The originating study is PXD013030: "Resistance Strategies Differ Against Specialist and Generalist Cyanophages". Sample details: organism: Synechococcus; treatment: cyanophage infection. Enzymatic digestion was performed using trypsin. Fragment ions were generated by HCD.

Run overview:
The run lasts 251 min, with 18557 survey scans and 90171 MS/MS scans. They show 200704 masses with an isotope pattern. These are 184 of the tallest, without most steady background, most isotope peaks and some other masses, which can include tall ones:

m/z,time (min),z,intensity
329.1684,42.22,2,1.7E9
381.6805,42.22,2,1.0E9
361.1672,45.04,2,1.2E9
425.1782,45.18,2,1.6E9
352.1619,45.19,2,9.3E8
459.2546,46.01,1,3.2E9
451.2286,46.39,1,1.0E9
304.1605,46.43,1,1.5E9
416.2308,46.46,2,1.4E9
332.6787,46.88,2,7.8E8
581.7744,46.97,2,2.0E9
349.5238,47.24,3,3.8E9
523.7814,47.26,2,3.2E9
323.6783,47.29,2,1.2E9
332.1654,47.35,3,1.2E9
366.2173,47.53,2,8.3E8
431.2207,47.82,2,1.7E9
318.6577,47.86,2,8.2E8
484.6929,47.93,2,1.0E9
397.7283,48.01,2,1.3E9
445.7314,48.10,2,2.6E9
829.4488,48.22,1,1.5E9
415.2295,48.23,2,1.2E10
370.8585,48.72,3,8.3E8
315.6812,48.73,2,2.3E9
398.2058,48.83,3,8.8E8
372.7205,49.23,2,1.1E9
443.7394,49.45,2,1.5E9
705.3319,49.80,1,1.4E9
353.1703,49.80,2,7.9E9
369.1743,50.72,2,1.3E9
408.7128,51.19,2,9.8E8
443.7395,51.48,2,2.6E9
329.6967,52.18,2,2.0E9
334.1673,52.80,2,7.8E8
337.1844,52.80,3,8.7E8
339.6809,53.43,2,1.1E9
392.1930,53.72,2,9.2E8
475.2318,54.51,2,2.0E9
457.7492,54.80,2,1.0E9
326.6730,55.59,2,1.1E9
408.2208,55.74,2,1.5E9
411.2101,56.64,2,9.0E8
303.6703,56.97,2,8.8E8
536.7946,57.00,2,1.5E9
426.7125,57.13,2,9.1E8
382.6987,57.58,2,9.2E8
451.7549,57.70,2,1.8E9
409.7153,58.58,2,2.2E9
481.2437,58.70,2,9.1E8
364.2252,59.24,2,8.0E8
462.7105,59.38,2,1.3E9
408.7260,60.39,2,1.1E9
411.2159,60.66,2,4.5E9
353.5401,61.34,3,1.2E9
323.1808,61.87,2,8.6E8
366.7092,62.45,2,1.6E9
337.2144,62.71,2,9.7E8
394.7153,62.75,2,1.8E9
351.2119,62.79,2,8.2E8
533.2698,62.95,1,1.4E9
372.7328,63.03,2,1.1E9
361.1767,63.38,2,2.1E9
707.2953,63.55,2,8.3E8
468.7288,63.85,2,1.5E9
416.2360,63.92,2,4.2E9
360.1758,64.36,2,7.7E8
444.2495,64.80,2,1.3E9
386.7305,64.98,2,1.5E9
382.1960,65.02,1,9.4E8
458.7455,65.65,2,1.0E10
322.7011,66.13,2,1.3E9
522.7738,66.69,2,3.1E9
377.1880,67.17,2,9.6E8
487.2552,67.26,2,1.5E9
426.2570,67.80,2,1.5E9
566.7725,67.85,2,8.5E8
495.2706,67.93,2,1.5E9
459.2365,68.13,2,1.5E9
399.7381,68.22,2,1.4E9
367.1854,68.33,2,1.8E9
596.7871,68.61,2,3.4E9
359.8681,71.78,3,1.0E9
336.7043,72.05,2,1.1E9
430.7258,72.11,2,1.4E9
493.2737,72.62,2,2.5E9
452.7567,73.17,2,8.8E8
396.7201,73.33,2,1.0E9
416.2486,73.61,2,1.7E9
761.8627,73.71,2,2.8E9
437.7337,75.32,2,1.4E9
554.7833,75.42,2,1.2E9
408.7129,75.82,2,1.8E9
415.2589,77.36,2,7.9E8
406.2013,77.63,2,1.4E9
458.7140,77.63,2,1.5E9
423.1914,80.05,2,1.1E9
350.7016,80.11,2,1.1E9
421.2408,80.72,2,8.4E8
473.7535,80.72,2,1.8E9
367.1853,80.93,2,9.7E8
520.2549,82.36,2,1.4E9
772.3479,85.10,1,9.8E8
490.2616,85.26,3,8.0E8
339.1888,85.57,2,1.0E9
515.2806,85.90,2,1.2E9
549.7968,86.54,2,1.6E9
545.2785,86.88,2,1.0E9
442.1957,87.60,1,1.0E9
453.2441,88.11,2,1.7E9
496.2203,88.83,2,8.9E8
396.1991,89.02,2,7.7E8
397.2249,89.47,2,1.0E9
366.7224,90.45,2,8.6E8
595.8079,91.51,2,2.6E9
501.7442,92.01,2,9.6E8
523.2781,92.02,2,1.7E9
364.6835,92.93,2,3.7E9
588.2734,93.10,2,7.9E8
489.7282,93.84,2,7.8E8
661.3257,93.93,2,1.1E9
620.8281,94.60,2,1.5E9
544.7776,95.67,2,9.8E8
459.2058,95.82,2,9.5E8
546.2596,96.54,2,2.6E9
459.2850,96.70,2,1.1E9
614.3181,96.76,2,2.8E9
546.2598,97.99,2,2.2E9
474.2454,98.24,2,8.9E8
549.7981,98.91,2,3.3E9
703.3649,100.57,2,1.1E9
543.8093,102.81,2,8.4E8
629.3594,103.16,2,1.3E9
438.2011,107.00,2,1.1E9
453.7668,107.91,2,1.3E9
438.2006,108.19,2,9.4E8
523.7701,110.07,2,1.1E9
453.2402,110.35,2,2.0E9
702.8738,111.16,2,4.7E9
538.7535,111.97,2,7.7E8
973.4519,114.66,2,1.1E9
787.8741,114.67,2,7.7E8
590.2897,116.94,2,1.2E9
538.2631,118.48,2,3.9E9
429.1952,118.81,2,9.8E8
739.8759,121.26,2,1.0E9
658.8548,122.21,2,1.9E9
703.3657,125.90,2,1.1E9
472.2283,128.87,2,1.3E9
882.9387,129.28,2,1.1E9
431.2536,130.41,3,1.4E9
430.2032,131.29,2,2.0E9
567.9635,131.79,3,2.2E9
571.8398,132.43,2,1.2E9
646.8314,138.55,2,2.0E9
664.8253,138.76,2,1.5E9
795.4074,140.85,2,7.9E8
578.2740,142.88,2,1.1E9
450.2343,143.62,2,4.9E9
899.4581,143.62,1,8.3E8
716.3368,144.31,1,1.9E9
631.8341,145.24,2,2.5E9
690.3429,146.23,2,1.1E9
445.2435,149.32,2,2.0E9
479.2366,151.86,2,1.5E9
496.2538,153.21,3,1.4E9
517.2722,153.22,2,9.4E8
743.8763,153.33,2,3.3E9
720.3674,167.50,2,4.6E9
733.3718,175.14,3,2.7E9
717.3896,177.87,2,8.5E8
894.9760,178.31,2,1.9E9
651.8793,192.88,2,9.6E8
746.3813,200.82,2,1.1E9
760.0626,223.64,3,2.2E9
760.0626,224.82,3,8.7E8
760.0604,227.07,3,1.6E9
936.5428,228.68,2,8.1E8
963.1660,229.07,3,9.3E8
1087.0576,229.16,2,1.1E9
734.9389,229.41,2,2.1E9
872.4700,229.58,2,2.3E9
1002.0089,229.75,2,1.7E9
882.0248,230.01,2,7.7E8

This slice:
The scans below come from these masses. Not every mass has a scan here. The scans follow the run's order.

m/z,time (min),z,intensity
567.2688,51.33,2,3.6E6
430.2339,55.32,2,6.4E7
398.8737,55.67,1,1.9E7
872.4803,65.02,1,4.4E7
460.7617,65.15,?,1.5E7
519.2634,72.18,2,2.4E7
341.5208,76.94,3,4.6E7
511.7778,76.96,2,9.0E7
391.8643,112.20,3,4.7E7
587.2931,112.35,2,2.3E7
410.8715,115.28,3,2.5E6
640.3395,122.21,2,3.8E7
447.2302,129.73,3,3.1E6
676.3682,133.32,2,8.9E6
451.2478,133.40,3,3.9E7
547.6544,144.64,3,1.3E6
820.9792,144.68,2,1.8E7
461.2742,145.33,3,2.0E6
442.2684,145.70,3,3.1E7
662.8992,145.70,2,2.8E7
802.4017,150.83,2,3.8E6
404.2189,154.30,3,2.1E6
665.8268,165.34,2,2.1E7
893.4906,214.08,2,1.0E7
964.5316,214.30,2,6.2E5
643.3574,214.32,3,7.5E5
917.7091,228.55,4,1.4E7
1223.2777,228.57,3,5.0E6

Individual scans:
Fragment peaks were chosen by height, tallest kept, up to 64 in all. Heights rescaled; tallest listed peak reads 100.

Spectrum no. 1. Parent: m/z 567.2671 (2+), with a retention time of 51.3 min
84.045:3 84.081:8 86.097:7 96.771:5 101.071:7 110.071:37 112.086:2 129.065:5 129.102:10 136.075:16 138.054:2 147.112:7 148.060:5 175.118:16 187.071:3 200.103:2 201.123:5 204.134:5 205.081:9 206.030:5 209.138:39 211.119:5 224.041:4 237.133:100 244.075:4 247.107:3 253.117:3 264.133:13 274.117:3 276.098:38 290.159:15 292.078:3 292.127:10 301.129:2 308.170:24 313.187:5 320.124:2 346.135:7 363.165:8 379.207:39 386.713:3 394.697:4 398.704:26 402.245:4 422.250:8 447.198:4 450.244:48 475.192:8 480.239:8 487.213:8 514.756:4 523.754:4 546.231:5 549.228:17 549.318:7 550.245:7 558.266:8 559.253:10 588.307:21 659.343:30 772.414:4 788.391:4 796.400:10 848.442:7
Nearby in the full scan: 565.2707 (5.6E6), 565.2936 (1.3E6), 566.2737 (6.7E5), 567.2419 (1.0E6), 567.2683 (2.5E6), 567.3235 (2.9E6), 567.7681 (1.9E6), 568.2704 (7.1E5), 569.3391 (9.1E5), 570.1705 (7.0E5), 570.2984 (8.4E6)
Matched peaks: {"175.118": "y1 +R", "402.245": "y3 +VQ", "588.307": "y5 +GE", "659.343": "y6 +A", "796.400": "y7 +H", "398.704": "y7++", "480.239": "y8++ +Y", "523.754": "y9++ +S", "475.192": "b4", "546.231": "b5 +A", "320.124": "b3-H2O", "447.198": "a4", "558.266": "precursor-H2O++", "84.045": "immonium E-H2O", "101.071": "immonium Q", "110.071": "immonium H", "112.086": "immonium R-NH3", "136.075": "immonium Y"}
Suggested sequence: SSYHAGEVQR
Reliability: 99%

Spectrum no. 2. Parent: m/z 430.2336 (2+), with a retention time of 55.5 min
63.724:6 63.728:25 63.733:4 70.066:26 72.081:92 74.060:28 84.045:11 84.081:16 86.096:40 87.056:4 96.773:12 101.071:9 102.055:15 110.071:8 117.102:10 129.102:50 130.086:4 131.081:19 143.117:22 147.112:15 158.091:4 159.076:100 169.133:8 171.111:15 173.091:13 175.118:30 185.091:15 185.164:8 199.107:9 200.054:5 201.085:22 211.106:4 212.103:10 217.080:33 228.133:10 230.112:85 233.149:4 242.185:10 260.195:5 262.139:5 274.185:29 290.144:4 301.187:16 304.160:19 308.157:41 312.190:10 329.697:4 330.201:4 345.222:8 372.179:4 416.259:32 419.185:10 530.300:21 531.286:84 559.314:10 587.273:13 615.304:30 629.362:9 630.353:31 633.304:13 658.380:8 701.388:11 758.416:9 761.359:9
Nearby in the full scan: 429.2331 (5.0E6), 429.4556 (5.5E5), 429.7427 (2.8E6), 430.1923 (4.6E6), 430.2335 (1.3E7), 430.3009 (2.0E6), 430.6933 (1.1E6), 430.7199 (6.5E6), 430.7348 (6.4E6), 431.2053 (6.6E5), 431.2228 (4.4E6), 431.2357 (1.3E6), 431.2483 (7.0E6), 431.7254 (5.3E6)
Matched peaks: {"175.118": "y1 +R", "290.144": "y2 +D", "531.286": "y5 +AIG", "630.353": "y6 +V", "701.388": "y7 +A", "758.416": "y8 +G", "159.076": "b2 +TG", "230.112": "b3 +A", "158.091": "y1-NH3", "212.103": "b3-H2O", "74.060": "a1", "131.081": "a2", "143.117": "int. AV-CO", "171.111": "int. AV", "228.133": "int. GAV", "72.081": "immonium V", "86.096": "immonium L/I"}
Suggested sequence: TGAVAIGDR
Reliability: 90%

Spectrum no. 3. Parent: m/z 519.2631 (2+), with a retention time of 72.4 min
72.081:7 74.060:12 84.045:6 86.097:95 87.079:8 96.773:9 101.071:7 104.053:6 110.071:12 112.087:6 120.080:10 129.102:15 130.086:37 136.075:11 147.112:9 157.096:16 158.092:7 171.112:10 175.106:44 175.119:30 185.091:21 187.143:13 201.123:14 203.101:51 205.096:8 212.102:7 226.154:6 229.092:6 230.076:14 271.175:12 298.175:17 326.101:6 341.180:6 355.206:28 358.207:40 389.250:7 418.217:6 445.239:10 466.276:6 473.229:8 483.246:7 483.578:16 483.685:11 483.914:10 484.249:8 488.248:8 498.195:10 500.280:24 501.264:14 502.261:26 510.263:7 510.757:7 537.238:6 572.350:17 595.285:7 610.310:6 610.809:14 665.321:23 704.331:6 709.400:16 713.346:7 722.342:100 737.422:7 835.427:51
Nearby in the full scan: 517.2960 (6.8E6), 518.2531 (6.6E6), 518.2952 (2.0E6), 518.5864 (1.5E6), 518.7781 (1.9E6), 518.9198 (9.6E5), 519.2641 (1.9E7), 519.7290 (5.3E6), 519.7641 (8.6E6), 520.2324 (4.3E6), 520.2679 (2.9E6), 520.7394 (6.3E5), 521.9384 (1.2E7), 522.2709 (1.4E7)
Matched peaks: {"147.112": "y1 +K", "358.207": "y3 +PN", "445.239": "y4 +S", "502.261": "y5 +G", "665.321": "y6 +Y", "722.342": "y7 +G", "835.427": "y8 +I", "418.217": "y8++", "203.101": "b2 +TT", "129.102": "y1-H2O", "130.086": "y1-NH3", "341.180": "y3-NH3", "484.249": "y5-H2O", "704.331": "y7-H2O", "185.091": "b2-H2O", "298.175": "b3-H2O", "74.060": "a1", "175.106": "a2", "510.263": "precursor-H2O++", "171.112": "int. IG", "212.102": "int. PN", "86.097": "immonium L/I", "136.075": "immonium Y"}
Suggested sequence: TTIGYGSPNK
Reliability: 99%

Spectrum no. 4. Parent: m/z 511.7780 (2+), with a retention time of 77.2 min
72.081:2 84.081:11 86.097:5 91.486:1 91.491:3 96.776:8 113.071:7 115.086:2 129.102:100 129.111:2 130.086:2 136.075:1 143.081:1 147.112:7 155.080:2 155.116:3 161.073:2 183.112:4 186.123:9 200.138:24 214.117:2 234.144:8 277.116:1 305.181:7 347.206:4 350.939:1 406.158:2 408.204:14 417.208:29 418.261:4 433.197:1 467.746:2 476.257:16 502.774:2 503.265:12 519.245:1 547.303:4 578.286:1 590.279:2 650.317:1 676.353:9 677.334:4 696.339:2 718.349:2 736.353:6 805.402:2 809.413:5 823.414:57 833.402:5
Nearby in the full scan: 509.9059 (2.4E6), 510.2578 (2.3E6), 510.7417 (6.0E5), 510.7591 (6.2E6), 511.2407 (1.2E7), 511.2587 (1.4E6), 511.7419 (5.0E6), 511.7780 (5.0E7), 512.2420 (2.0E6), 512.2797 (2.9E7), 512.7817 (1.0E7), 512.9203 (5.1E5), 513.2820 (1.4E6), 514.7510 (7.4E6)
Matched peaks: {"147.112": "y1 +K", "234.144": "y2 +S", "305.181": "y3 +A", "418.261": "y4 +L", "547.303": "y5 +E", "676.353": "y6 +E", "823.414": "y7 +F", "476.257": "y8++ +K", "200.138": "b2 +AK", "347.206": "b3 +F", "129.102": "y1-H2O", "130.086": "y1-NH3", "805.402": "y7-H2O", "467.746": "y8-NH3++", "183.112": "b2-NH3", "502.774": "precursor-H2O++", "503.265": "precursor-NH3++", "277.116": "int. FE", "406.158": "int. FEE", "519.245": "int. FEEL", "84.081": "immonium K-NH3", "86.097": "immonium L/I"}
Suggested sequence: AKFEELASK
Reliability: 99%

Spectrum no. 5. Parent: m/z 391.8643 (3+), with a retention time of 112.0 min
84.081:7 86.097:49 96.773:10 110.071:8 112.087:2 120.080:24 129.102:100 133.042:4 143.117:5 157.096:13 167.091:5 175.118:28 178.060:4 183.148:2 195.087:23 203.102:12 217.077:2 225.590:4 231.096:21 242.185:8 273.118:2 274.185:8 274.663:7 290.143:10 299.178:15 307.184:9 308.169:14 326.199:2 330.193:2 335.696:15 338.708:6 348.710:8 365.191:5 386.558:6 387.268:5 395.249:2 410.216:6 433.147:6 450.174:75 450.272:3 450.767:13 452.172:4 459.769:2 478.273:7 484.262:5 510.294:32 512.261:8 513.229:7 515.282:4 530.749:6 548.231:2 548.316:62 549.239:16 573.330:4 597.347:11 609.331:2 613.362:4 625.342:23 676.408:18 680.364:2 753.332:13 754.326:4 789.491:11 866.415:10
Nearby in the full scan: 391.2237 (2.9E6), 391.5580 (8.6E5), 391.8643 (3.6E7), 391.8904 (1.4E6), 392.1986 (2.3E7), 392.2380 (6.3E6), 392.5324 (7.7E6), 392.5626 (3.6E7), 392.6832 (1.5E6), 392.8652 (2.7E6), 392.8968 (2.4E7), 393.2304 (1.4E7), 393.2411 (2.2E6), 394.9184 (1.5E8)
Matched peaks: {"175.118": "y1 +R", "290.143": "y2 +D", "450.174": "y3 +C(cam)", "225.590": "y3++", "549.239": "y4 +V", "753.332": "y6 +GF", "866.415": "y7 +L", "530.749": "y9++ +GH", "308.169": "b3 +IGH", "478.273": "b5 +LG", "625.342": "b6 +F", "273.118": "y2-NH3", "433.147": "y3-NH3", "217.077": "y3-NH3++", "143.117": "a2", "597.347": "a6", "365.191": "int. GHLG", "86.097": "immonium L/I", "110.071": "immonium H", "112.087": "immonium R-NH3", "120.080": "immonium F", "133.042": "immonium C(cam)"}
Suggested sequence: IGHLGFVC(cam)DR
Reliability: 99%

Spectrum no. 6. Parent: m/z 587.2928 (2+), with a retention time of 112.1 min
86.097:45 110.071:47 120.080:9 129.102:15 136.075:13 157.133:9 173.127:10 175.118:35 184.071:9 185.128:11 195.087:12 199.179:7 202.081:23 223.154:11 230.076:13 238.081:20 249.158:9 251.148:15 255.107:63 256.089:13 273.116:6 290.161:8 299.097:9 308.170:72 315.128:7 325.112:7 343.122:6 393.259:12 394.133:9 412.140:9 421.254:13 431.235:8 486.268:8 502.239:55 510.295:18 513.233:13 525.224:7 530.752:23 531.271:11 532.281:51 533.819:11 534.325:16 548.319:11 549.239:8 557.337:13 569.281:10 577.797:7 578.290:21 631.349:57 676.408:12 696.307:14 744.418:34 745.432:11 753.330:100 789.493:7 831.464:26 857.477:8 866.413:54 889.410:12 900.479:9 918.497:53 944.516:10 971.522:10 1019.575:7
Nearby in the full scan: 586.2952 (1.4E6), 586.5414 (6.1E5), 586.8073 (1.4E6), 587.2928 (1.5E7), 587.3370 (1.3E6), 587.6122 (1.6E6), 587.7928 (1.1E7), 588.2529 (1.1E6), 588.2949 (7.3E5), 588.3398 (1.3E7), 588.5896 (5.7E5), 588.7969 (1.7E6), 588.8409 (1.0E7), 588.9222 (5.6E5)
The same neutral mass as scan 5, in a different charge state and at about the same time. Shared peaks include that scan's b3, y1, y4, y6, y7 and y9++.
Matched peaks: {"175.118": "y1 +R", "549.239": "y4 +VC(cam)D", "696.307": "y5 +F", "753.330": "y6 +G", "866.413": "y7 +L", "502.239": "y8++ +H", "530.752": "y9++ +G", "308.170": "b3 +IGH", "421.254": "b4 +L", "273.116": "y2-NH3", "290.161": "b3-H2O", "393.259": "a4", "578.290": "precursor-H2O++", "195.087": "int. GH", "223.154": "int. HL-CO", "251.148": "int. HL", "86.097": "immonium L/I", "110.071": "immonium H", "120.080": "immonium F"}
Suggested sequence: IGHLGFVC(cam)DR
Reliability: 99%

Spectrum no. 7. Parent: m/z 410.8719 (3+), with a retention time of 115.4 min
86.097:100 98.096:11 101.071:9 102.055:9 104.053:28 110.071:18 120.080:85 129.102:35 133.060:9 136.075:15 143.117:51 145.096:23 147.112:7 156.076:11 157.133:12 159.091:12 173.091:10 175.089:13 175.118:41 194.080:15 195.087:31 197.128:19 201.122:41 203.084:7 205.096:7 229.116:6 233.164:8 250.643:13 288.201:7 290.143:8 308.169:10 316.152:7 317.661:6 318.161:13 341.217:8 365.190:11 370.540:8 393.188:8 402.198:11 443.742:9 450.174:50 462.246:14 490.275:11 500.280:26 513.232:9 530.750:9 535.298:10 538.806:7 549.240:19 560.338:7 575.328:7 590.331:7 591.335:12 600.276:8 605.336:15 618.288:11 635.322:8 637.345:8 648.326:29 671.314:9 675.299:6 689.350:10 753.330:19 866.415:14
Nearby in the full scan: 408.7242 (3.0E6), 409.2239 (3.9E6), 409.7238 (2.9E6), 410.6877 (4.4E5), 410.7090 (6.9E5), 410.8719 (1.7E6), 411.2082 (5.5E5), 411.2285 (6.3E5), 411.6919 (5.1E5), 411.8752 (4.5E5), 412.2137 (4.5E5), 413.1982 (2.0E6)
Matched peaks: {"175.118": "y1 +R", "290.143": "y2 +D", "450.174": "y3 +C(cam)", "549.240": "y4 +V", "753.330": "y6 +GF", "866.415": "y7 +L", "530.750": "y9++ +GH", "365.190": "b3 +(cam)-IGH", "535.298": "b5 +LG", "143.117": "a1", "195.087": "int. GH", "205.096": "int. GF", "308.169": "int. GHL", "86.097": "immonium L/I", "110.071": "immonium H", "120.080": "immonium F"}
Suggested sequence: (cam)-IGHLGFVC(cam)DR
Reliability: 45%
Alternative assignments: IGH(cam)LGFVC(cam)DR (25%)
The doubt is over which residue is modified.

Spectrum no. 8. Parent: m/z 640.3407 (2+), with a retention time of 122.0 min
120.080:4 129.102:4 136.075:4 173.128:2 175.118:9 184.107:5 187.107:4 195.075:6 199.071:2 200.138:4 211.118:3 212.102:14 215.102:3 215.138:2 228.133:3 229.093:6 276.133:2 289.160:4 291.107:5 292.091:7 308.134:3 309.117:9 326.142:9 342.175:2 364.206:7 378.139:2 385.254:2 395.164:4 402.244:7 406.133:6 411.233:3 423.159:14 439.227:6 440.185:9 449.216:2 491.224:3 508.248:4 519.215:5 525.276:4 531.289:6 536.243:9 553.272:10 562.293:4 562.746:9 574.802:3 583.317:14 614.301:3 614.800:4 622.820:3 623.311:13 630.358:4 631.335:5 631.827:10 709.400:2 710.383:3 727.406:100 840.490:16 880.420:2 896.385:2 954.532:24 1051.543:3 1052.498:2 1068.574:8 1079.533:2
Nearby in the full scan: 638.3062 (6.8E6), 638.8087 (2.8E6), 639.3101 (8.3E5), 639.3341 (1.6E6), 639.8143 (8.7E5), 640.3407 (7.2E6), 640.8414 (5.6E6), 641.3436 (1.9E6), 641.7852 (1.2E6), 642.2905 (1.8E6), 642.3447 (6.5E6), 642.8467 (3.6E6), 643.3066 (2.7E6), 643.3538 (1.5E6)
Matched peaks: {"175.118": "y1 +R", "289.160": "y2 +N", "402.244": "y3 +L", "531.289": "y4 +E", "630.358": "y5 +V", "727.406": "y6 +P", "364.206": "y6++", "840.490": "y7 +L", "954.532": "y8 +N", "1068.574": "y9 +N", "583.317": "y10++ +P", "212.102": "b2 +NP", "326.142": "b3 +N", "440.185": "b4 +N", "553.272": "b5 +L", "709.400": "y6-H2O", "710.383": "y6-NH3", "1051.543": "y9-NH3", "574.802": "y10-NH3++", "195.075": "b2-NH3", "308.134": "b3-H2O", "309.117": "b3-NH3", "423.159": "b4-NH3", "536.243": "b5-NH3", "184.107": "a2", "525.276": "a5", "631.335": "precursor-H2O++", "631.827": "precursor-NH3++", "200.138": "int. NL-CO", "228.133": "int. NL", "229.093": "int. NN", "342.175": "int. NNL", "439.227": "int. PNNL"}
Suggested sequence: NPNNLPVELNR
Reliability: 99%

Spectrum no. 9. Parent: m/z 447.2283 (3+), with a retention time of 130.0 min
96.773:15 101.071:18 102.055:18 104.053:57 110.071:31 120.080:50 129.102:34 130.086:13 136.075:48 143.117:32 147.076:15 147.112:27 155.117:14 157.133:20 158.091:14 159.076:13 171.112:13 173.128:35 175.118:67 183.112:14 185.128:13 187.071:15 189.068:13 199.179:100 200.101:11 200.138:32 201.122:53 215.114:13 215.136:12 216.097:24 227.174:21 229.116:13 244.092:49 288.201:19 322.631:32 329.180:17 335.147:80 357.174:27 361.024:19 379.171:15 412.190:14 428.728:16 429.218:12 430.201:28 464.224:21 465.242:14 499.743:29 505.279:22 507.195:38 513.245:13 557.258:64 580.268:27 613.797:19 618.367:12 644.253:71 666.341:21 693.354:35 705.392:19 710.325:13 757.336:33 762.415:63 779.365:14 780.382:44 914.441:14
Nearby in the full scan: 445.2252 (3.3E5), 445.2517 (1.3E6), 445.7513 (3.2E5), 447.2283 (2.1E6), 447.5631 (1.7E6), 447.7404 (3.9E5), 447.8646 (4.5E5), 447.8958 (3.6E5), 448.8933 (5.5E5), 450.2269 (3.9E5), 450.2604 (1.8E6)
Matched peaks: {"175.118": "y1 +R", "335.147": "y2 +C(cam)", "507.195": "y4 +GD", "644.253": "y5 +H", "322.631": "y5++", "757.336": "y6 +L", "379.171": "y6++", "464.224": "y8++ +GL", "499.743": "y9++ +A", "557.258": "y10++ +D", "613.797": "y11++ +L", "227.174": "b2 +LL", "158.091": "y1-NH3", "199.179": "a2", "244.092": "int. DAG", "357.174": "int. LDAG", "110.071": "immonium H"}
Suggested sequence: LLDAGLLHGDC(cam)R
Reliability: 99%

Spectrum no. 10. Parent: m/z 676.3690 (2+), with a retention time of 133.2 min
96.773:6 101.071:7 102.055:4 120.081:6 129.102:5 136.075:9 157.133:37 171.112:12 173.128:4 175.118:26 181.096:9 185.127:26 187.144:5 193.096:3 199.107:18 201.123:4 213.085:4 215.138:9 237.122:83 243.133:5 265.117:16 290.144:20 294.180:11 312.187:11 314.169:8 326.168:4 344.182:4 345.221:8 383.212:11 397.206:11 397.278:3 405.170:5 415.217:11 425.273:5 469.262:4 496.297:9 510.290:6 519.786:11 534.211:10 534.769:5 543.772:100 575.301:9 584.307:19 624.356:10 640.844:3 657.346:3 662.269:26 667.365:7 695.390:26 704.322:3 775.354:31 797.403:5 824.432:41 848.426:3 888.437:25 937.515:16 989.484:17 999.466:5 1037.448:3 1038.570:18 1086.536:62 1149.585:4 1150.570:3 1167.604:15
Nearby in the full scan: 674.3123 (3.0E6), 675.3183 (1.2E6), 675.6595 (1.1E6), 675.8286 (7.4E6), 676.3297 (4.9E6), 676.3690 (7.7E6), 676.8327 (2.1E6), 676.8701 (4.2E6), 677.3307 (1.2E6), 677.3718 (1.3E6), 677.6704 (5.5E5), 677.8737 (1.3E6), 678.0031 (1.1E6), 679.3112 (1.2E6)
Matched peaks: {"175.118": "y1 +R", "383.212": "y3 +AH", "496.297": "y4 +L", "624.356": "y5 +Q", "695.390": "y6 +A", "824.432": "y7 +E", "937.515": "y8 +L", "469.262": "y8++", "1038.570": "y9 +T", "519.786": "y9++", "1167.604": "y10 +E", "584.307": "y10++", "640.844": "y11++ +I", "185.127": "b2 +AI", "314.169": "b3 +E", "415.217": "b4 +T", "657.346": "b6 +LE", "1149.585": "y10-H2O", "1150.570": "y10-NH3", "575.301": "y10-H2O++", "397.206": "b4-H2O", "510.290": "b5-H2O", "157.133": "a2", "667.365": "precursor-H2O++", "326.168": "int. IET-H2O", "344.182": "int. IET", "101.071": "immonium Q", "102.055": "immonium E"}
Suggested sequence: AIETLEAQLAHR
Reliability: 99%

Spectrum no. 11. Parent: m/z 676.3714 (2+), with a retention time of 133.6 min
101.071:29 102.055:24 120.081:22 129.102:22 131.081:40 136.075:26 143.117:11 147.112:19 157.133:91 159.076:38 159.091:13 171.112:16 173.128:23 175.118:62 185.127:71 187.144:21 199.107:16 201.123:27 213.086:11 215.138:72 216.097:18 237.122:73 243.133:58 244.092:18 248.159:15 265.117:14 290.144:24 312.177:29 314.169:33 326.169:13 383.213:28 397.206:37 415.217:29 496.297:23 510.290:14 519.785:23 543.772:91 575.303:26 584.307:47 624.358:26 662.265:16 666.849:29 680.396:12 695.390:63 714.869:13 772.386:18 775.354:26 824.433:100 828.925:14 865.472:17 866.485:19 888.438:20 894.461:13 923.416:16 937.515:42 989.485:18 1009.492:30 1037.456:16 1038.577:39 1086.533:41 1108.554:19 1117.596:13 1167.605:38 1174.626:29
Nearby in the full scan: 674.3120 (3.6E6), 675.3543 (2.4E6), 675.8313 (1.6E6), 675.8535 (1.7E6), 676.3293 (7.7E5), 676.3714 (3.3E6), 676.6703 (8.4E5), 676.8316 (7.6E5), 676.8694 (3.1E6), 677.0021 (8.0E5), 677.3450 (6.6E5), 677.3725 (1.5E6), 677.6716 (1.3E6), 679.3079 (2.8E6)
The same precursor as scan 10 and at about the same time. The peaks in common include scan 10's y4, y5, y6, y7, y8, y9++, y10 and y10++.
Matched peaks: {"175.118": "y1 +R", "312.177": "y2 +H", "383.213": "y3 +A", "496.297": "y4 +L", "624.358": "y5 +Q", "695.390": "y6 +A", "824.433": "y7 +E", "937.515": "y8 +L", "519.785": "y9++ +T", "1167.605": "y10 +E", "584.307": "y10++", "185.127": "b2 +AI", "314.169": "b3 +E", "415.217": "b4 +T", "575.303": "y10-H2O++", "397.206": "b4-H2O", "510.290": "b5-H2O", "157.133": "a2", "187.144": "int. TL-CO", "215.138": "int. TL", "243.133": "int. IE", "101.071": "immonium Q", "102.055": "immonium E"}
Suggested sequence: AIETLEAQLAHR
Reliability: 99%

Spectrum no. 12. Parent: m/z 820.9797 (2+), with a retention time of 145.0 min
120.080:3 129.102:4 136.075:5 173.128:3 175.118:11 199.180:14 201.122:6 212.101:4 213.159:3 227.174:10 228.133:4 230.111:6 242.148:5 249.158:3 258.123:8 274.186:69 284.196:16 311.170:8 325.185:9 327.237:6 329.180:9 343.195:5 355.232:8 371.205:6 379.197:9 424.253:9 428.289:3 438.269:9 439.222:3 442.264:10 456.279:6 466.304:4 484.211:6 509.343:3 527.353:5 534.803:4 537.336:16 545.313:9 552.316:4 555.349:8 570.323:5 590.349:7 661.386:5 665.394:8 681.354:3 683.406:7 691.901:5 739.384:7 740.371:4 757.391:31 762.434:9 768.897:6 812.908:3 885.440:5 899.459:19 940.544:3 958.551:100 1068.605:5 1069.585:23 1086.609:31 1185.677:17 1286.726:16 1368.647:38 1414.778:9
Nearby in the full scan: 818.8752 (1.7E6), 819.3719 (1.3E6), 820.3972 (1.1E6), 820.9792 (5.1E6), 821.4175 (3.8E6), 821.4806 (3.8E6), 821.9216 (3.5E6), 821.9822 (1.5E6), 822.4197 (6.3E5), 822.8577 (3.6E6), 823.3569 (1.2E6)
Matched peaks: {"590.349": "y6", "661.386": "y7 +A", "762.434": "y8 +T", "958.551": "y10 +PV", "1086.609": "y11 +Q", "1185.677": "y12 +V", "1286.726": "y13 +T", "1414.778": "y15 +GA", "227.174": "b2 +LL", "284.196": "b3 +G", "355.232": "b4 +A", "456.279": "b5 +T", "555.349": "b6 +V", "683.406": "b7 +Q", "129.102": "y1-H2O", "940.544": "y10-H2O", "1068.605": "y11-H2O", "1069.585": "y11-NH3", "534.803": "y11-H2O++", "438.269": "b5-H2O", "537.336": "b6-H2O", "665.394": "b7-H2O", "199.180": "a2", "327.237": "a4", "527.353": "a6", "173.128": "int. TV-CO", "201.122": "int. TV", "212.101": "int. GAT-H2O", "228.133": "int. VQ", "230.111": "int. GAT", "242.148": "int. LGA", "311.170": "int. TVQ-H2O", "325.185": "int. VQP", "329.180": "int. TVQ", "343.195": "int. LGAT", "424.253": "int. VQPV"}
Suggested sequence: LLGATVQPVTAGTATLK
Reliability: 99%

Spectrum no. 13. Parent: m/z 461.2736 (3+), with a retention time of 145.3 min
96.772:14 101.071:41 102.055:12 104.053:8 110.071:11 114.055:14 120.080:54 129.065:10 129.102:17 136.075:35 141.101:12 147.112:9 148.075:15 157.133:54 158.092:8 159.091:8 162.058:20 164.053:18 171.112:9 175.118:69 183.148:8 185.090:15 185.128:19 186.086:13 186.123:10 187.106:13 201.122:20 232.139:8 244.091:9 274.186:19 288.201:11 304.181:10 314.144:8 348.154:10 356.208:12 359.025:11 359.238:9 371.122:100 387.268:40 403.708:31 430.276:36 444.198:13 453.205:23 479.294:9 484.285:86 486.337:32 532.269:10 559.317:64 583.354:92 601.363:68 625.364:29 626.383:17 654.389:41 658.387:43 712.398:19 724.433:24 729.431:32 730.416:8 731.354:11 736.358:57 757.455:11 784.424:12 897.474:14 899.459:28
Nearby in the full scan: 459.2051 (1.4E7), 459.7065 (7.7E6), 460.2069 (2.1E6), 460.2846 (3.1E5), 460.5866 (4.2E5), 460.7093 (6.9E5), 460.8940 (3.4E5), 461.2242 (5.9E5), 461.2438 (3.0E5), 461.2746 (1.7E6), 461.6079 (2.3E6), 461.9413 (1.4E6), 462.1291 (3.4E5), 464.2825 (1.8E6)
Matched peaks: {"175.118": "y1 +R", "288.201": "y2 +L", "359.238": "y3 +A", "430.276": "y4 +A", "559.317": "y5 +E", "658.387": "y6 +V", "757.455": "y7 +V", "186.123": "b1 +(cam)-K", "625.364": "b5", "724.433": "b6 +V", "158.092": "y1-NH3", "141.101": "b2-H2O++", "479.294": "b4-H2O", "304.181": "b5-H2O++", "101.071": "immonium Q", "102.055": "immonium E"}
Suggested sequence: (cam)-KLPTQVVEAALR
Reliability: 50%
Alternative assignments: K(cam)LPTQVVEAALR (35%)
The doubt is over which residue is modified.

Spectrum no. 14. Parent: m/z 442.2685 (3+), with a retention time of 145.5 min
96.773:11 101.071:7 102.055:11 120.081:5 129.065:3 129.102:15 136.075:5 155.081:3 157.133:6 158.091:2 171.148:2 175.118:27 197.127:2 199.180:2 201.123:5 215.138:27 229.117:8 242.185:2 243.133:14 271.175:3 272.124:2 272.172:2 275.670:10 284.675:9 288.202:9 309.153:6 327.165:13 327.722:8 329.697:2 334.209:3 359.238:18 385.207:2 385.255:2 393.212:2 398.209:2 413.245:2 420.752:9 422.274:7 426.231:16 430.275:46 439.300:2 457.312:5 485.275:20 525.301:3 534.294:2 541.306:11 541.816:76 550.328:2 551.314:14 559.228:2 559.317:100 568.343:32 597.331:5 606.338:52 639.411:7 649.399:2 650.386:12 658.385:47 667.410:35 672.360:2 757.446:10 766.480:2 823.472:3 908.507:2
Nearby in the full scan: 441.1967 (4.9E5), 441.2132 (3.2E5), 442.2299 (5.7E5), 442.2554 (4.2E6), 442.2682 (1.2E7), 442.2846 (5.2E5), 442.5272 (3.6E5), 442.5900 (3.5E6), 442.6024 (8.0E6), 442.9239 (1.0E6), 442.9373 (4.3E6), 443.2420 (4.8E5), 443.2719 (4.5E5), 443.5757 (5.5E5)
Matched peaks: {"175.118": "y1 +R", "288.202": "y2 +L", "359.238": "y3 +A", "430.275": "y4 +A", "559.317": "y5 +E", "658.385": "y6 +V", "329.697": "y6++", "757.446": "y7 +V", "242.185": "b2 +KL", "568.343": "b5 +PTQ", "284.675": "b5++", "667.410": "b6 +V", "334.209": "b6++", "766.480": "b7 +V", "158.091": "y1-NH3", "271.175": "y2-NH3", "413.245": "y4-NH3", "541.306": "y5-H2O", "422.274": "b4-H2O", "550.328": "b5-H2O", "551.314": "b5-NH3", "275.670": "b5-H2O++", "649.399": "b6-H2O", "650.386": "b6-NH3", "639.411": "a6", "201.123": "int. VE-CO", "229.117": "int. VE", "272.124": "int. EAA", "309.153": "int. PTQ-H2O", "327.165": "int. PTQ", "385.207": "int. EAAL", "426.231": "int. PTQV", "525.301": "int. PTQVV", "101.071": "immonium Q", "102.055": "immonium E"}
Suggested sequence: KLPTQVVEAALR
Reliability: 99%

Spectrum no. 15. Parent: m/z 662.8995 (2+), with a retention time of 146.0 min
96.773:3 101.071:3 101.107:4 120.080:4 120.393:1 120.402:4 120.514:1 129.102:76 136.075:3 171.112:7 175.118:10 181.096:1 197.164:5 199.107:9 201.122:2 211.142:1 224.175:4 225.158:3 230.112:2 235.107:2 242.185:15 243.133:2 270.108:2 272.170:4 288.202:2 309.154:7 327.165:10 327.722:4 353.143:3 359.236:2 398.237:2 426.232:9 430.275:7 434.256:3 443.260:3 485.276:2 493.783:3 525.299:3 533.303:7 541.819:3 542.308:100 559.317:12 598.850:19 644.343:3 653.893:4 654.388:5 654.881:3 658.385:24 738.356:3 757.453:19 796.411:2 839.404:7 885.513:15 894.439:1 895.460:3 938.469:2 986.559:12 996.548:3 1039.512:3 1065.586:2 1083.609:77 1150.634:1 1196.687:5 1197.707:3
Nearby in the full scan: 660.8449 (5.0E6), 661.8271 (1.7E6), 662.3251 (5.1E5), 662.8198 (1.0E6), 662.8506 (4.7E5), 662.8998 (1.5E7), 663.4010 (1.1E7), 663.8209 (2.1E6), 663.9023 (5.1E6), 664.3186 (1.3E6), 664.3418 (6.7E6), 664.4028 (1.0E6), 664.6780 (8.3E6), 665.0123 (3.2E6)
The same neutral mass as scan 14, in a different charge state and at about the same time. The peaks in common include that scan's b2, y1, y2, y3, y4, y5, y6 and y7.
Matched peaks: {"175.118": "y1 +R", "288.202": "y2 +L", "359.236": "y3 +A", "430.275": "y4 +A", "559.317": "y5 +E", "658.385": "y6 +V", "757.453": "y7 +V", "885.513": "y8 +Q", "443.260": "y8++", "986.559": "y9 +T", "493.783": "y9++", "1083.609": "y10 +P", "542.308": "y10++", "1196.687": "y11 +L", "598.850": "y11++", "242.185": "b2 +KL", "434.256": "y8-H2O++", "533.303": "y10-H2O++", "224.175": "b2-H2O", "225.158": "b2-NH3", "101.107": "a1", "653.893": "precursor-H2O++", "654.388": "precursor-NH3++", "171.112": "int. PT-CO", "181.096": "int. PT-H2O", "199.107": "int. PT", "211.142": "int. LP", "230.112": "int. TQ", "309.154": "int. PTQ-H2O", "327.165": "int. PTQ", "426.232": "int. PTQV", "525.299": "int. PTQVV", "101.071": "immonium Q"}
Suggested sequence: KLPTQVVEAALR
Reliability: 99%

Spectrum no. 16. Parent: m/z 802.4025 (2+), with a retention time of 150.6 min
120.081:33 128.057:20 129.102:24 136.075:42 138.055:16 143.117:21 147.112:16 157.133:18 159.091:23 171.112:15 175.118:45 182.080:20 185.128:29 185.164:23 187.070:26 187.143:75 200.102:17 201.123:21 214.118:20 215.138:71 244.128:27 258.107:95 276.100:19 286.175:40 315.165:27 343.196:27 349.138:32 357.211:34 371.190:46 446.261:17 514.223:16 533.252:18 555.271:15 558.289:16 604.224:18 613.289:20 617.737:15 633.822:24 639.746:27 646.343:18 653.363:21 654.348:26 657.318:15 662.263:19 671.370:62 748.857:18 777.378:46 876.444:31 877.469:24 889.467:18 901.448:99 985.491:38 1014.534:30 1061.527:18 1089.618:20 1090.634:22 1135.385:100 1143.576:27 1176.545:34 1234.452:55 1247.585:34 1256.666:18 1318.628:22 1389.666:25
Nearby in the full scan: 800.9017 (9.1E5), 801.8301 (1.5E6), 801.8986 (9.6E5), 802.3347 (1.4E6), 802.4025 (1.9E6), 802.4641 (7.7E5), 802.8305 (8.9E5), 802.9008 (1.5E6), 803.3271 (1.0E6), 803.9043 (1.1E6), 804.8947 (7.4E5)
Matched peaks: {"147.112": "y1 +K", "533.252": "y5", "646.343": "y6 +L", "777.378": "y7 +M", "876.444": "y8 +V", "1061.527": "y10 +NA", "1176.545": "y11 +D", "1247.585": "y12 +A", "1318.628": "y13 +A", "1389.666": "y14 +A", "215.138": "b2 +TL", "286.175": "b3 +A", "357.211": "b4 +A", "657.318": "b7 +ADN", "129.102": "y1-H2O", "201.123": "y2-NH3", "187.143": "a2", "214.118": "int. AAA", "258.107": "int. AAD"}
Suggested sequence: TLAAADNAVMLEDAAK
Reliability: 99%

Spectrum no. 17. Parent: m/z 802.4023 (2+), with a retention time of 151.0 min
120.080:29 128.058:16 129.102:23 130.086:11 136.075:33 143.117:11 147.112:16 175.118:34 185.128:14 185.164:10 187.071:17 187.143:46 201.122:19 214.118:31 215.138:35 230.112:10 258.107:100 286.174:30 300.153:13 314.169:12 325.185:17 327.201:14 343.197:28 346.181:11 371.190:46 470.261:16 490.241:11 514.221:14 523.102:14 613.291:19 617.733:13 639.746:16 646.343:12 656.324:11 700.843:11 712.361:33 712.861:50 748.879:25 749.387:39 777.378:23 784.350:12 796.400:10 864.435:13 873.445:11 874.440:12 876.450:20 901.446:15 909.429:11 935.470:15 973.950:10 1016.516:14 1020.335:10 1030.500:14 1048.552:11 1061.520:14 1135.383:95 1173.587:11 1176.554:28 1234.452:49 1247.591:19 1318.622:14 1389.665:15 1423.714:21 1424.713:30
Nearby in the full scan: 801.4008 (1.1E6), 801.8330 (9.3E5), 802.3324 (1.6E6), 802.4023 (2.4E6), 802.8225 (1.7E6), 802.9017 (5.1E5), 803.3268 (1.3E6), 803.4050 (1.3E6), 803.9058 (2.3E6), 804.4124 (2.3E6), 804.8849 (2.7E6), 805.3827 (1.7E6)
The same precursor as scan 16 and at about the same time. The peaks in common include that scan's y6, y7, y8, y10, y11, y12, y13 and y14.
Matched peaks: {"147.112": "y1 +K", "646.343": "y6", "777.378": "y7 +M", "876.450": "y8 +V", "1061.520": "y10 +NA", "1176.554": "y11 +D", "1247.591": "y12 +A", "1318.622": "y13 +A", "1389.665": "y14 +A", "215.138": "b2 +TL", "286.174": "b3 +A", "129.102": "y1-H2O", "130.086": "y1-NH3", "201.122": "y2-NH3", "187.143": "a2", "214.118": "int. AAA", "258.107": "int. AAD", "327.201": "int. LAAA"}
Suggested sequence: TLAAADNAVMLEDAAK
Reliability: 99%

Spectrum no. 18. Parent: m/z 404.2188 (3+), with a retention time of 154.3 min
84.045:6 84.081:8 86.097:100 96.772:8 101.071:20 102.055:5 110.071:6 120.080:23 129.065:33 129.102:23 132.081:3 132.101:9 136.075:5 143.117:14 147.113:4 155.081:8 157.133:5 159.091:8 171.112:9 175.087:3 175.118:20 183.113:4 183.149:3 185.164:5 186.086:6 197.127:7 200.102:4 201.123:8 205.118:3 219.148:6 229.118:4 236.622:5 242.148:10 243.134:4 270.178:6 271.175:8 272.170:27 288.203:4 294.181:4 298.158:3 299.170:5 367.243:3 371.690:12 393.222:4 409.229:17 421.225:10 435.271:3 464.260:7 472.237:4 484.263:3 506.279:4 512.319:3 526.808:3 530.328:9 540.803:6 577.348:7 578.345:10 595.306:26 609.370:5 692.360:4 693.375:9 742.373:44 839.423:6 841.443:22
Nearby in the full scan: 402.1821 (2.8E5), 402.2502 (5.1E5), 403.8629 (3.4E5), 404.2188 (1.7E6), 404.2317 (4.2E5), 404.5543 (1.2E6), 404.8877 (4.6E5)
Matched peaks: {"175.118": "y1 +R", "272.170": "y2 +P", "409.229": "y3 +H", "205.118": "y3++", "595.306": "y4 +W", "298.158": "y4++", "742.373": "y5 +F", "371.690": "y5++", "841.443": "y6 +V", "421.225": "y6++", "506.279": "y8++ +GL", "129.065": "b2 +AG", "200.102": "b3 +A", "101.071": "a2", "143.117": "int. GL-CO", "171.112": "int. GL", "186.086": "int. GAG", "242.148": "int. AGL", "270.178": "int. GLV", "299.170": "int. GAGL", "86.097": "immonium L/I", "110.071": "immonium H", "120.080": "immonium F", "159.091": "immonium W"}
Suggested sequence: AGAGLVFWHPR
Reliability: 99%

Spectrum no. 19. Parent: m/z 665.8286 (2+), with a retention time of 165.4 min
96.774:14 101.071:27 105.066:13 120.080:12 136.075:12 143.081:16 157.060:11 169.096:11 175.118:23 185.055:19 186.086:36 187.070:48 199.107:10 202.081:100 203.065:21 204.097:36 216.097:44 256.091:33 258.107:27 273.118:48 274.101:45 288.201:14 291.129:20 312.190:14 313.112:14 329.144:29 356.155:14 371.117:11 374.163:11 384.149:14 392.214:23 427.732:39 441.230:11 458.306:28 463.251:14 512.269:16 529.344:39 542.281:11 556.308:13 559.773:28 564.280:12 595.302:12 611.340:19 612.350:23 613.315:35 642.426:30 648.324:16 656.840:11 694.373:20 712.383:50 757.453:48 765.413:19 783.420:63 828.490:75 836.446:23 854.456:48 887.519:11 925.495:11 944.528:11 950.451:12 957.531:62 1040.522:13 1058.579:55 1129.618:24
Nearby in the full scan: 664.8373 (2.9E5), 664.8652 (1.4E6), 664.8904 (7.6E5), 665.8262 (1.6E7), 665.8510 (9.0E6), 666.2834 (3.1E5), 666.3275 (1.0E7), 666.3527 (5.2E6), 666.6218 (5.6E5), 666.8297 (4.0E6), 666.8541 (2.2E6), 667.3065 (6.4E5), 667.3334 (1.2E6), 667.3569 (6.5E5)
Matched peaks: {"204.097": "y2 +QG", "291.129": "y3 +S", "199.107": "b2 +TP", "312.190": "b3 +L", "542.281": "b5 +TE", "613.315": "b6 +A", "712.383": "b7 +V", "783.420": "b8 +A", "854.456": "b9 +A", "925.495": "b10 +A", "1040.522": "b11 +D", "186.086": "y2-H2O", "187.070": "y2-NH3", "273.118": "y3-H2O", "274.101": "y3-NH3", "595.302": "b6-H2O", "694.373": "b7-H2O", "765.413": "b8-H2O", "836.446": "b9-H2O", "258.107": "int. AAD", "329.144": "int. AAAD", "441.230": "int. PLTE", "512.269": "int. PLTEA", "611.340": "int. PLTEAV", "101.071": "immonium Q"}
Suggested sequence: TPLTEAVAAADSQG
Reliability: 99%

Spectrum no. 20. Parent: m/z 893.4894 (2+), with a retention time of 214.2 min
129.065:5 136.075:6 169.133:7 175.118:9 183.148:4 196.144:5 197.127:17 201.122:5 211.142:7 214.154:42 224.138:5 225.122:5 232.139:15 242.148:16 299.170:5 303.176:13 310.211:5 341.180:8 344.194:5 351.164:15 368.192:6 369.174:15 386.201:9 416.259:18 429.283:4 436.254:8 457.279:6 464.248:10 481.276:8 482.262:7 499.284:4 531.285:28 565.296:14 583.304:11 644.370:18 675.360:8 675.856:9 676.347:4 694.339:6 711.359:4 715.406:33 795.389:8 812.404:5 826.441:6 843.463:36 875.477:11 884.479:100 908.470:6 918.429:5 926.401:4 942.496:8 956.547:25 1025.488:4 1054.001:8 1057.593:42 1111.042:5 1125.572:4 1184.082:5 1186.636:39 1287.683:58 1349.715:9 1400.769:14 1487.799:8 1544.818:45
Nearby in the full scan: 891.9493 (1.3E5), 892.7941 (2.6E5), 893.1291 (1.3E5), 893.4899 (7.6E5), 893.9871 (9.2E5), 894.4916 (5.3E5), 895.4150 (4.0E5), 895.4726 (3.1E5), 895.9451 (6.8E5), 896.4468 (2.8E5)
Matched peaks: {"175.118": "y1 +R", "232.139": "y2 +G", "303.176": "y3 +A", "416.259": "y4 +L", "531.285": "y5 +D", "644.370": "y6 +I", "715.406": "y7 +A", "843.463": "y8 +Q", "956.547": "y9 +L", "1057.593": "y10 +T", "1186.636": "y11 +E", "1287.683": "y12 +T", "1400.769": "y13 +L", "1487.799": "y14 +S", "1544.818": "y15 +G", "242.148": "b2 +QI", "299.170": "b3 +G", "386.201": "b4 +S", "499.284": "b5 +L", "826.441": "y8-NH3", "224.138": "b2-H2O", "225.122": "b2-NH3", "368.192": "b4-H2O", "369.174": "b4-NH3", "481.276": "b5-H2O", "482.262": "b5-NH3", "583.304": "b6-NH3", "711.359": "b7-H2O", "812.404": "b8-H2O", "1125.572": "b11-NH3", "214.154": "a2", "884.479": "precursor-H2O++", "129.065": "int. AG", "201.122": "int. SL"}
Suggested sequence: QIGSLTETLQAIDLAGR
Reliability: 99%

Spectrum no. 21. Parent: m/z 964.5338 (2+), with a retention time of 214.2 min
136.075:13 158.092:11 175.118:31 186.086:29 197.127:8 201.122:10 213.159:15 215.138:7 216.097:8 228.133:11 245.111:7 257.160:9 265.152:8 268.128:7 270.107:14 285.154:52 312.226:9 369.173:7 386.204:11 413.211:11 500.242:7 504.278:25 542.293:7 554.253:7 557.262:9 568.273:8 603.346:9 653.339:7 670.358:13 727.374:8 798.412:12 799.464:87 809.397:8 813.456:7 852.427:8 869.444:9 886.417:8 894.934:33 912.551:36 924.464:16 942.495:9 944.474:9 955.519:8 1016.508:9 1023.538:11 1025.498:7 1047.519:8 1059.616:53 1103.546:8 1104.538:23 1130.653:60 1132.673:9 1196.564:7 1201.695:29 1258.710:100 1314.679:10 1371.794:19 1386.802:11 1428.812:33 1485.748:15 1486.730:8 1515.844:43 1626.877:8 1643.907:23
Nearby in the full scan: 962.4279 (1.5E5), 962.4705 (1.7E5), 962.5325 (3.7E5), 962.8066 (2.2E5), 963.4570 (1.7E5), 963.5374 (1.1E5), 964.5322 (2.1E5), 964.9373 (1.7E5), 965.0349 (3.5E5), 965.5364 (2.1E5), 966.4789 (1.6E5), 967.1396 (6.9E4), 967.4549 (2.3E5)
Matched peaks: {"175.118": "y1 +R", "504.278": "y4 +SIE", "603.346": "y5 +V", "799.464": "y7 +PV", "912.551": "y8 +L", "1059.616": "y9 +F", "1130.653": "y10 +A", "1201.695": "y11 +A", "1258.710": "y12 +G", "1371.794": "y13 +L", "1428.812": "y14 +G", "1515.844": "y15 +S", "1643.907": "y16 +Q", "186.086": "b2 +NA", "285.154": "b3 +V", "413.211": "b4 +Q", "500.242": "b5 +S", "557.262": "b6 +G", "670.358": "b7 +L", "727.374": "b8 +G", "798.412": "b9 +A", "869.444": "b10 +A", "1016.508": "b11 +F", "1626.877": "y16-NH3", "813.456": "y16-H2O++", "268.128": "b3-NH3", "852.427": "b10-NH3", "158.092": "a2", "257.160": "a3", "955.519": "precursor-H2O++", "197.127": "int. PV", "201.122": "int. SI", "216.097": "int. QS", "228.133": "int. VQ", "386.204": "int. AVQS"}
Suggested sequence: NAVQSGLGAAFLPVVSIER
Reliability: 99%

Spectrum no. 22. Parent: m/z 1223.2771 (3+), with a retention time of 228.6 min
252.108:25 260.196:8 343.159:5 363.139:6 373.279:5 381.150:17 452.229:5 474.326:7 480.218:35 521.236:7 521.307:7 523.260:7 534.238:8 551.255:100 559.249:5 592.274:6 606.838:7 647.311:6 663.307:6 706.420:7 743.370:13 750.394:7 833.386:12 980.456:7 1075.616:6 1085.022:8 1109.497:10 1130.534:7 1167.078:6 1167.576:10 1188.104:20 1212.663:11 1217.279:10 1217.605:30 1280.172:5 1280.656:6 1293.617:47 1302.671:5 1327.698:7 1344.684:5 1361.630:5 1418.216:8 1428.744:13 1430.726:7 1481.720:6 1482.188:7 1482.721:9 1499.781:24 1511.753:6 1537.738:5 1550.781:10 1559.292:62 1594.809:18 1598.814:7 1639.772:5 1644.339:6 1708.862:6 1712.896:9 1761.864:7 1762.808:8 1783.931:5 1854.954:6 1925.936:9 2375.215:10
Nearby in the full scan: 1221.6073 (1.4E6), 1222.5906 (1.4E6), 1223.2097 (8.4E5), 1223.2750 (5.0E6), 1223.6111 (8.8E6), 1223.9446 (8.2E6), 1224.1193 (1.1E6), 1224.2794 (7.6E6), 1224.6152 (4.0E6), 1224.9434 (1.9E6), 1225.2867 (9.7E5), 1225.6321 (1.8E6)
Matched peaks: {"260.196": "y2 +LK", "1428.744": "y12", "1499.781": "y13 +A", "750.394": "y13++", "1712.896": "y15 +NV", "1783.931": "y16 +A", "1854.954": "y17 +A", "2375.215": "y21", "1188.104": "y21++", "1280.172": "y23++ +IA", "1344.684": "y24++ +E", "1418.216": "y25++ +F", "1559.292": "y28++ +PGQ", "1594.809": "y29++ +A", "1644.339": "y30++ +V", "1708.862": "y31++ +E", "252.108": "b2 +HN", "381.150": "b3 +E", "480.218": "b4 +V", "551.255": "b5 +A", "833.386": "b8 +PGQ", "980.456": "b9 +F", "1109.497": "b10 +E", "1293.617": "b12 +IA", "647.311": "b12++", "1537.738": "b14 +PF", "1085.022": "b20++", "1550.781": "y28-NH3++", "363.139": "b3-H2O", "523.260": "a5", "1217.279": "precursor-H2O+++", "1217.605": "precursor-NH3+++", "343.159": "int. NEV", "521.236": "int. PFFE", "559.249": "int. PGQFE", "592.274": "int. PFFEA", "663.307": "int. PFFEAA"}
Suggested sequence: HNEVAPGQFEIAPFFEAANVASDHQQLIM(ox)TVLK
Reliability: 90%

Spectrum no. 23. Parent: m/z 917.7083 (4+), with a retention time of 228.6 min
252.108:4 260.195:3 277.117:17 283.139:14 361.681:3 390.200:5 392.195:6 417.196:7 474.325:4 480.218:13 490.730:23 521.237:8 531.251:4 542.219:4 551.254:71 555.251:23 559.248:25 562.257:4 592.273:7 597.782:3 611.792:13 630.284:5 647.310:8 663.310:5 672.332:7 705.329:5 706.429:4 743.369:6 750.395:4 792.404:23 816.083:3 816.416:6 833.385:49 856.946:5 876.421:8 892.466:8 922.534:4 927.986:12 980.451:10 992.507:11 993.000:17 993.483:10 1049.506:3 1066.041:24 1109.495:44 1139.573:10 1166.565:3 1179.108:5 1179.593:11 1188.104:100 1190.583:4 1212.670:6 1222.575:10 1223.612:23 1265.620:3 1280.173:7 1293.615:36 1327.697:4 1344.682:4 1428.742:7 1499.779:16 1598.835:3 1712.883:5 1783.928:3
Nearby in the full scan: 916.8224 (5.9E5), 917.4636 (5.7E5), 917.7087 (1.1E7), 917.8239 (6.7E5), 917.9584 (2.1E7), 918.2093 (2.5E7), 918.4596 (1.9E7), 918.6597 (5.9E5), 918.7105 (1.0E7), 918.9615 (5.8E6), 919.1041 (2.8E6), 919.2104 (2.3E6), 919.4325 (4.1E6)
The same neutral mass as scan 22, in a different charge state and at about the same time. The peaks in common include scan 22's y2, y12, y13, y13++, y15, y16, y21++ and y24++.
Matched peaks: {"260.195": "y2 +LK", "1428.742": "y12", "1499.779": "y13 +A", "750.395": "y13++", "1598.835": "y14 +V", "1712.883": "y15 +N", "856.946": "y15++", "1783.928": "y16 +A", "892.466": "y16++", "927.986": "y17++ +A", "992.507": "y18++ +E", "1066.041": "y19++ +F", "1139.573": "y20++ +F", "1188.104": "y21++ +P", "792.404": "y21+++", "1223.612": "y22++ +A", "816.083": "y22+++", "1344.682": "y24++ +EI", "252.108": "b2 +HN", "480.218": "b4 +EV", "551.254": "b5 +A", "705.329": "b7 +PG", "833.385": "b8 +Q", "417.196": "b8++", "980.451": "b9 +F", "490.730": "b9++", "1109.495": "b10 +E", "555.251": "b10++", "1222.575": "b11 +I", "611.792": "b11++", "1293.615": "b12 +A", "647.310": "b12++", "1179.593": "y21-NH3++", "1265.620": "a12", "277.117": "int. FE", "283.139": "int. PGQ", "390.200": "int. FEI", "392.195": "int. PFF", "521.237": "int. PFFE", "559.248": "int. PGQFE", "592.273": "int. PFFEA", "663.310": "int. PFFEAA", "672.332": "int. PGQFEI", "816.416": "y22+++ iso1"}
Suggested sequence: HNEVAPGQFEIAPFFEAANVASDHQQLIM(ox)TVLK
Reliability: 99%

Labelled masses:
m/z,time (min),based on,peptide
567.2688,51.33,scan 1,SSYHAGEVQR
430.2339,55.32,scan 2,TGAVAIGDR
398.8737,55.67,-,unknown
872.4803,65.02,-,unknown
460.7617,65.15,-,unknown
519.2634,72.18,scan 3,TTIGYGSPNK
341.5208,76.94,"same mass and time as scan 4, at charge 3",AKFEELASK
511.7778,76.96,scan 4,AKFEELASK
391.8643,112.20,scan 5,IGHLGFVC(cam)DR
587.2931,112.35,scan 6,IGHLGFVC(cam)DR
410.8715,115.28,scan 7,(cam)-IGHLGFVC(cam)DR (only a guess)
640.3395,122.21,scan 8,NPNNLPVELNR
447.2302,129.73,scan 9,LLDAGLLHGDC(cam)R
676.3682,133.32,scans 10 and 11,AIETLEAQLAHR
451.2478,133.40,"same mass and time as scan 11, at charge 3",AIETLEAQLAHR
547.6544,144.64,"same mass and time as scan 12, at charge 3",LLGATVQPVTAGTATLK
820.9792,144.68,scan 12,LLGATVQPVTAGTATLK
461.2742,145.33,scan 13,(cam)-KLPTQVVEAALR (only a guess)
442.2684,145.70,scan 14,KLPTQVVEAALR
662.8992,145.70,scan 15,KLPTQVVEAALR
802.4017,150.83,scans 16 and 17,TLAAADNAVMLEDAAK
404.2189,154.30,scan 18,AGAGLVFWHPR
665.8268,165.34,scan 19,TPLTEAVAAADSQG
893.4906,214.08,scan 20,QIGSLTETLQAIDLAGR
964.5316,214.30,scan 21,NAVQSGLGAAFLPVVSIER
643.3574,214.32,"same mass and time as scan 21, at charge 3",NAVQSGLGAAFLPVVSIER
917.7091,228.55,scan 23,HNEVAPGQFEIAPFFEAANVASDHQQLIM(ox)TVLK
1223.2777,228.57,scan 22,HNEVAPGQFEIAPFFEAANVASDHQQLIM(ox)TVLK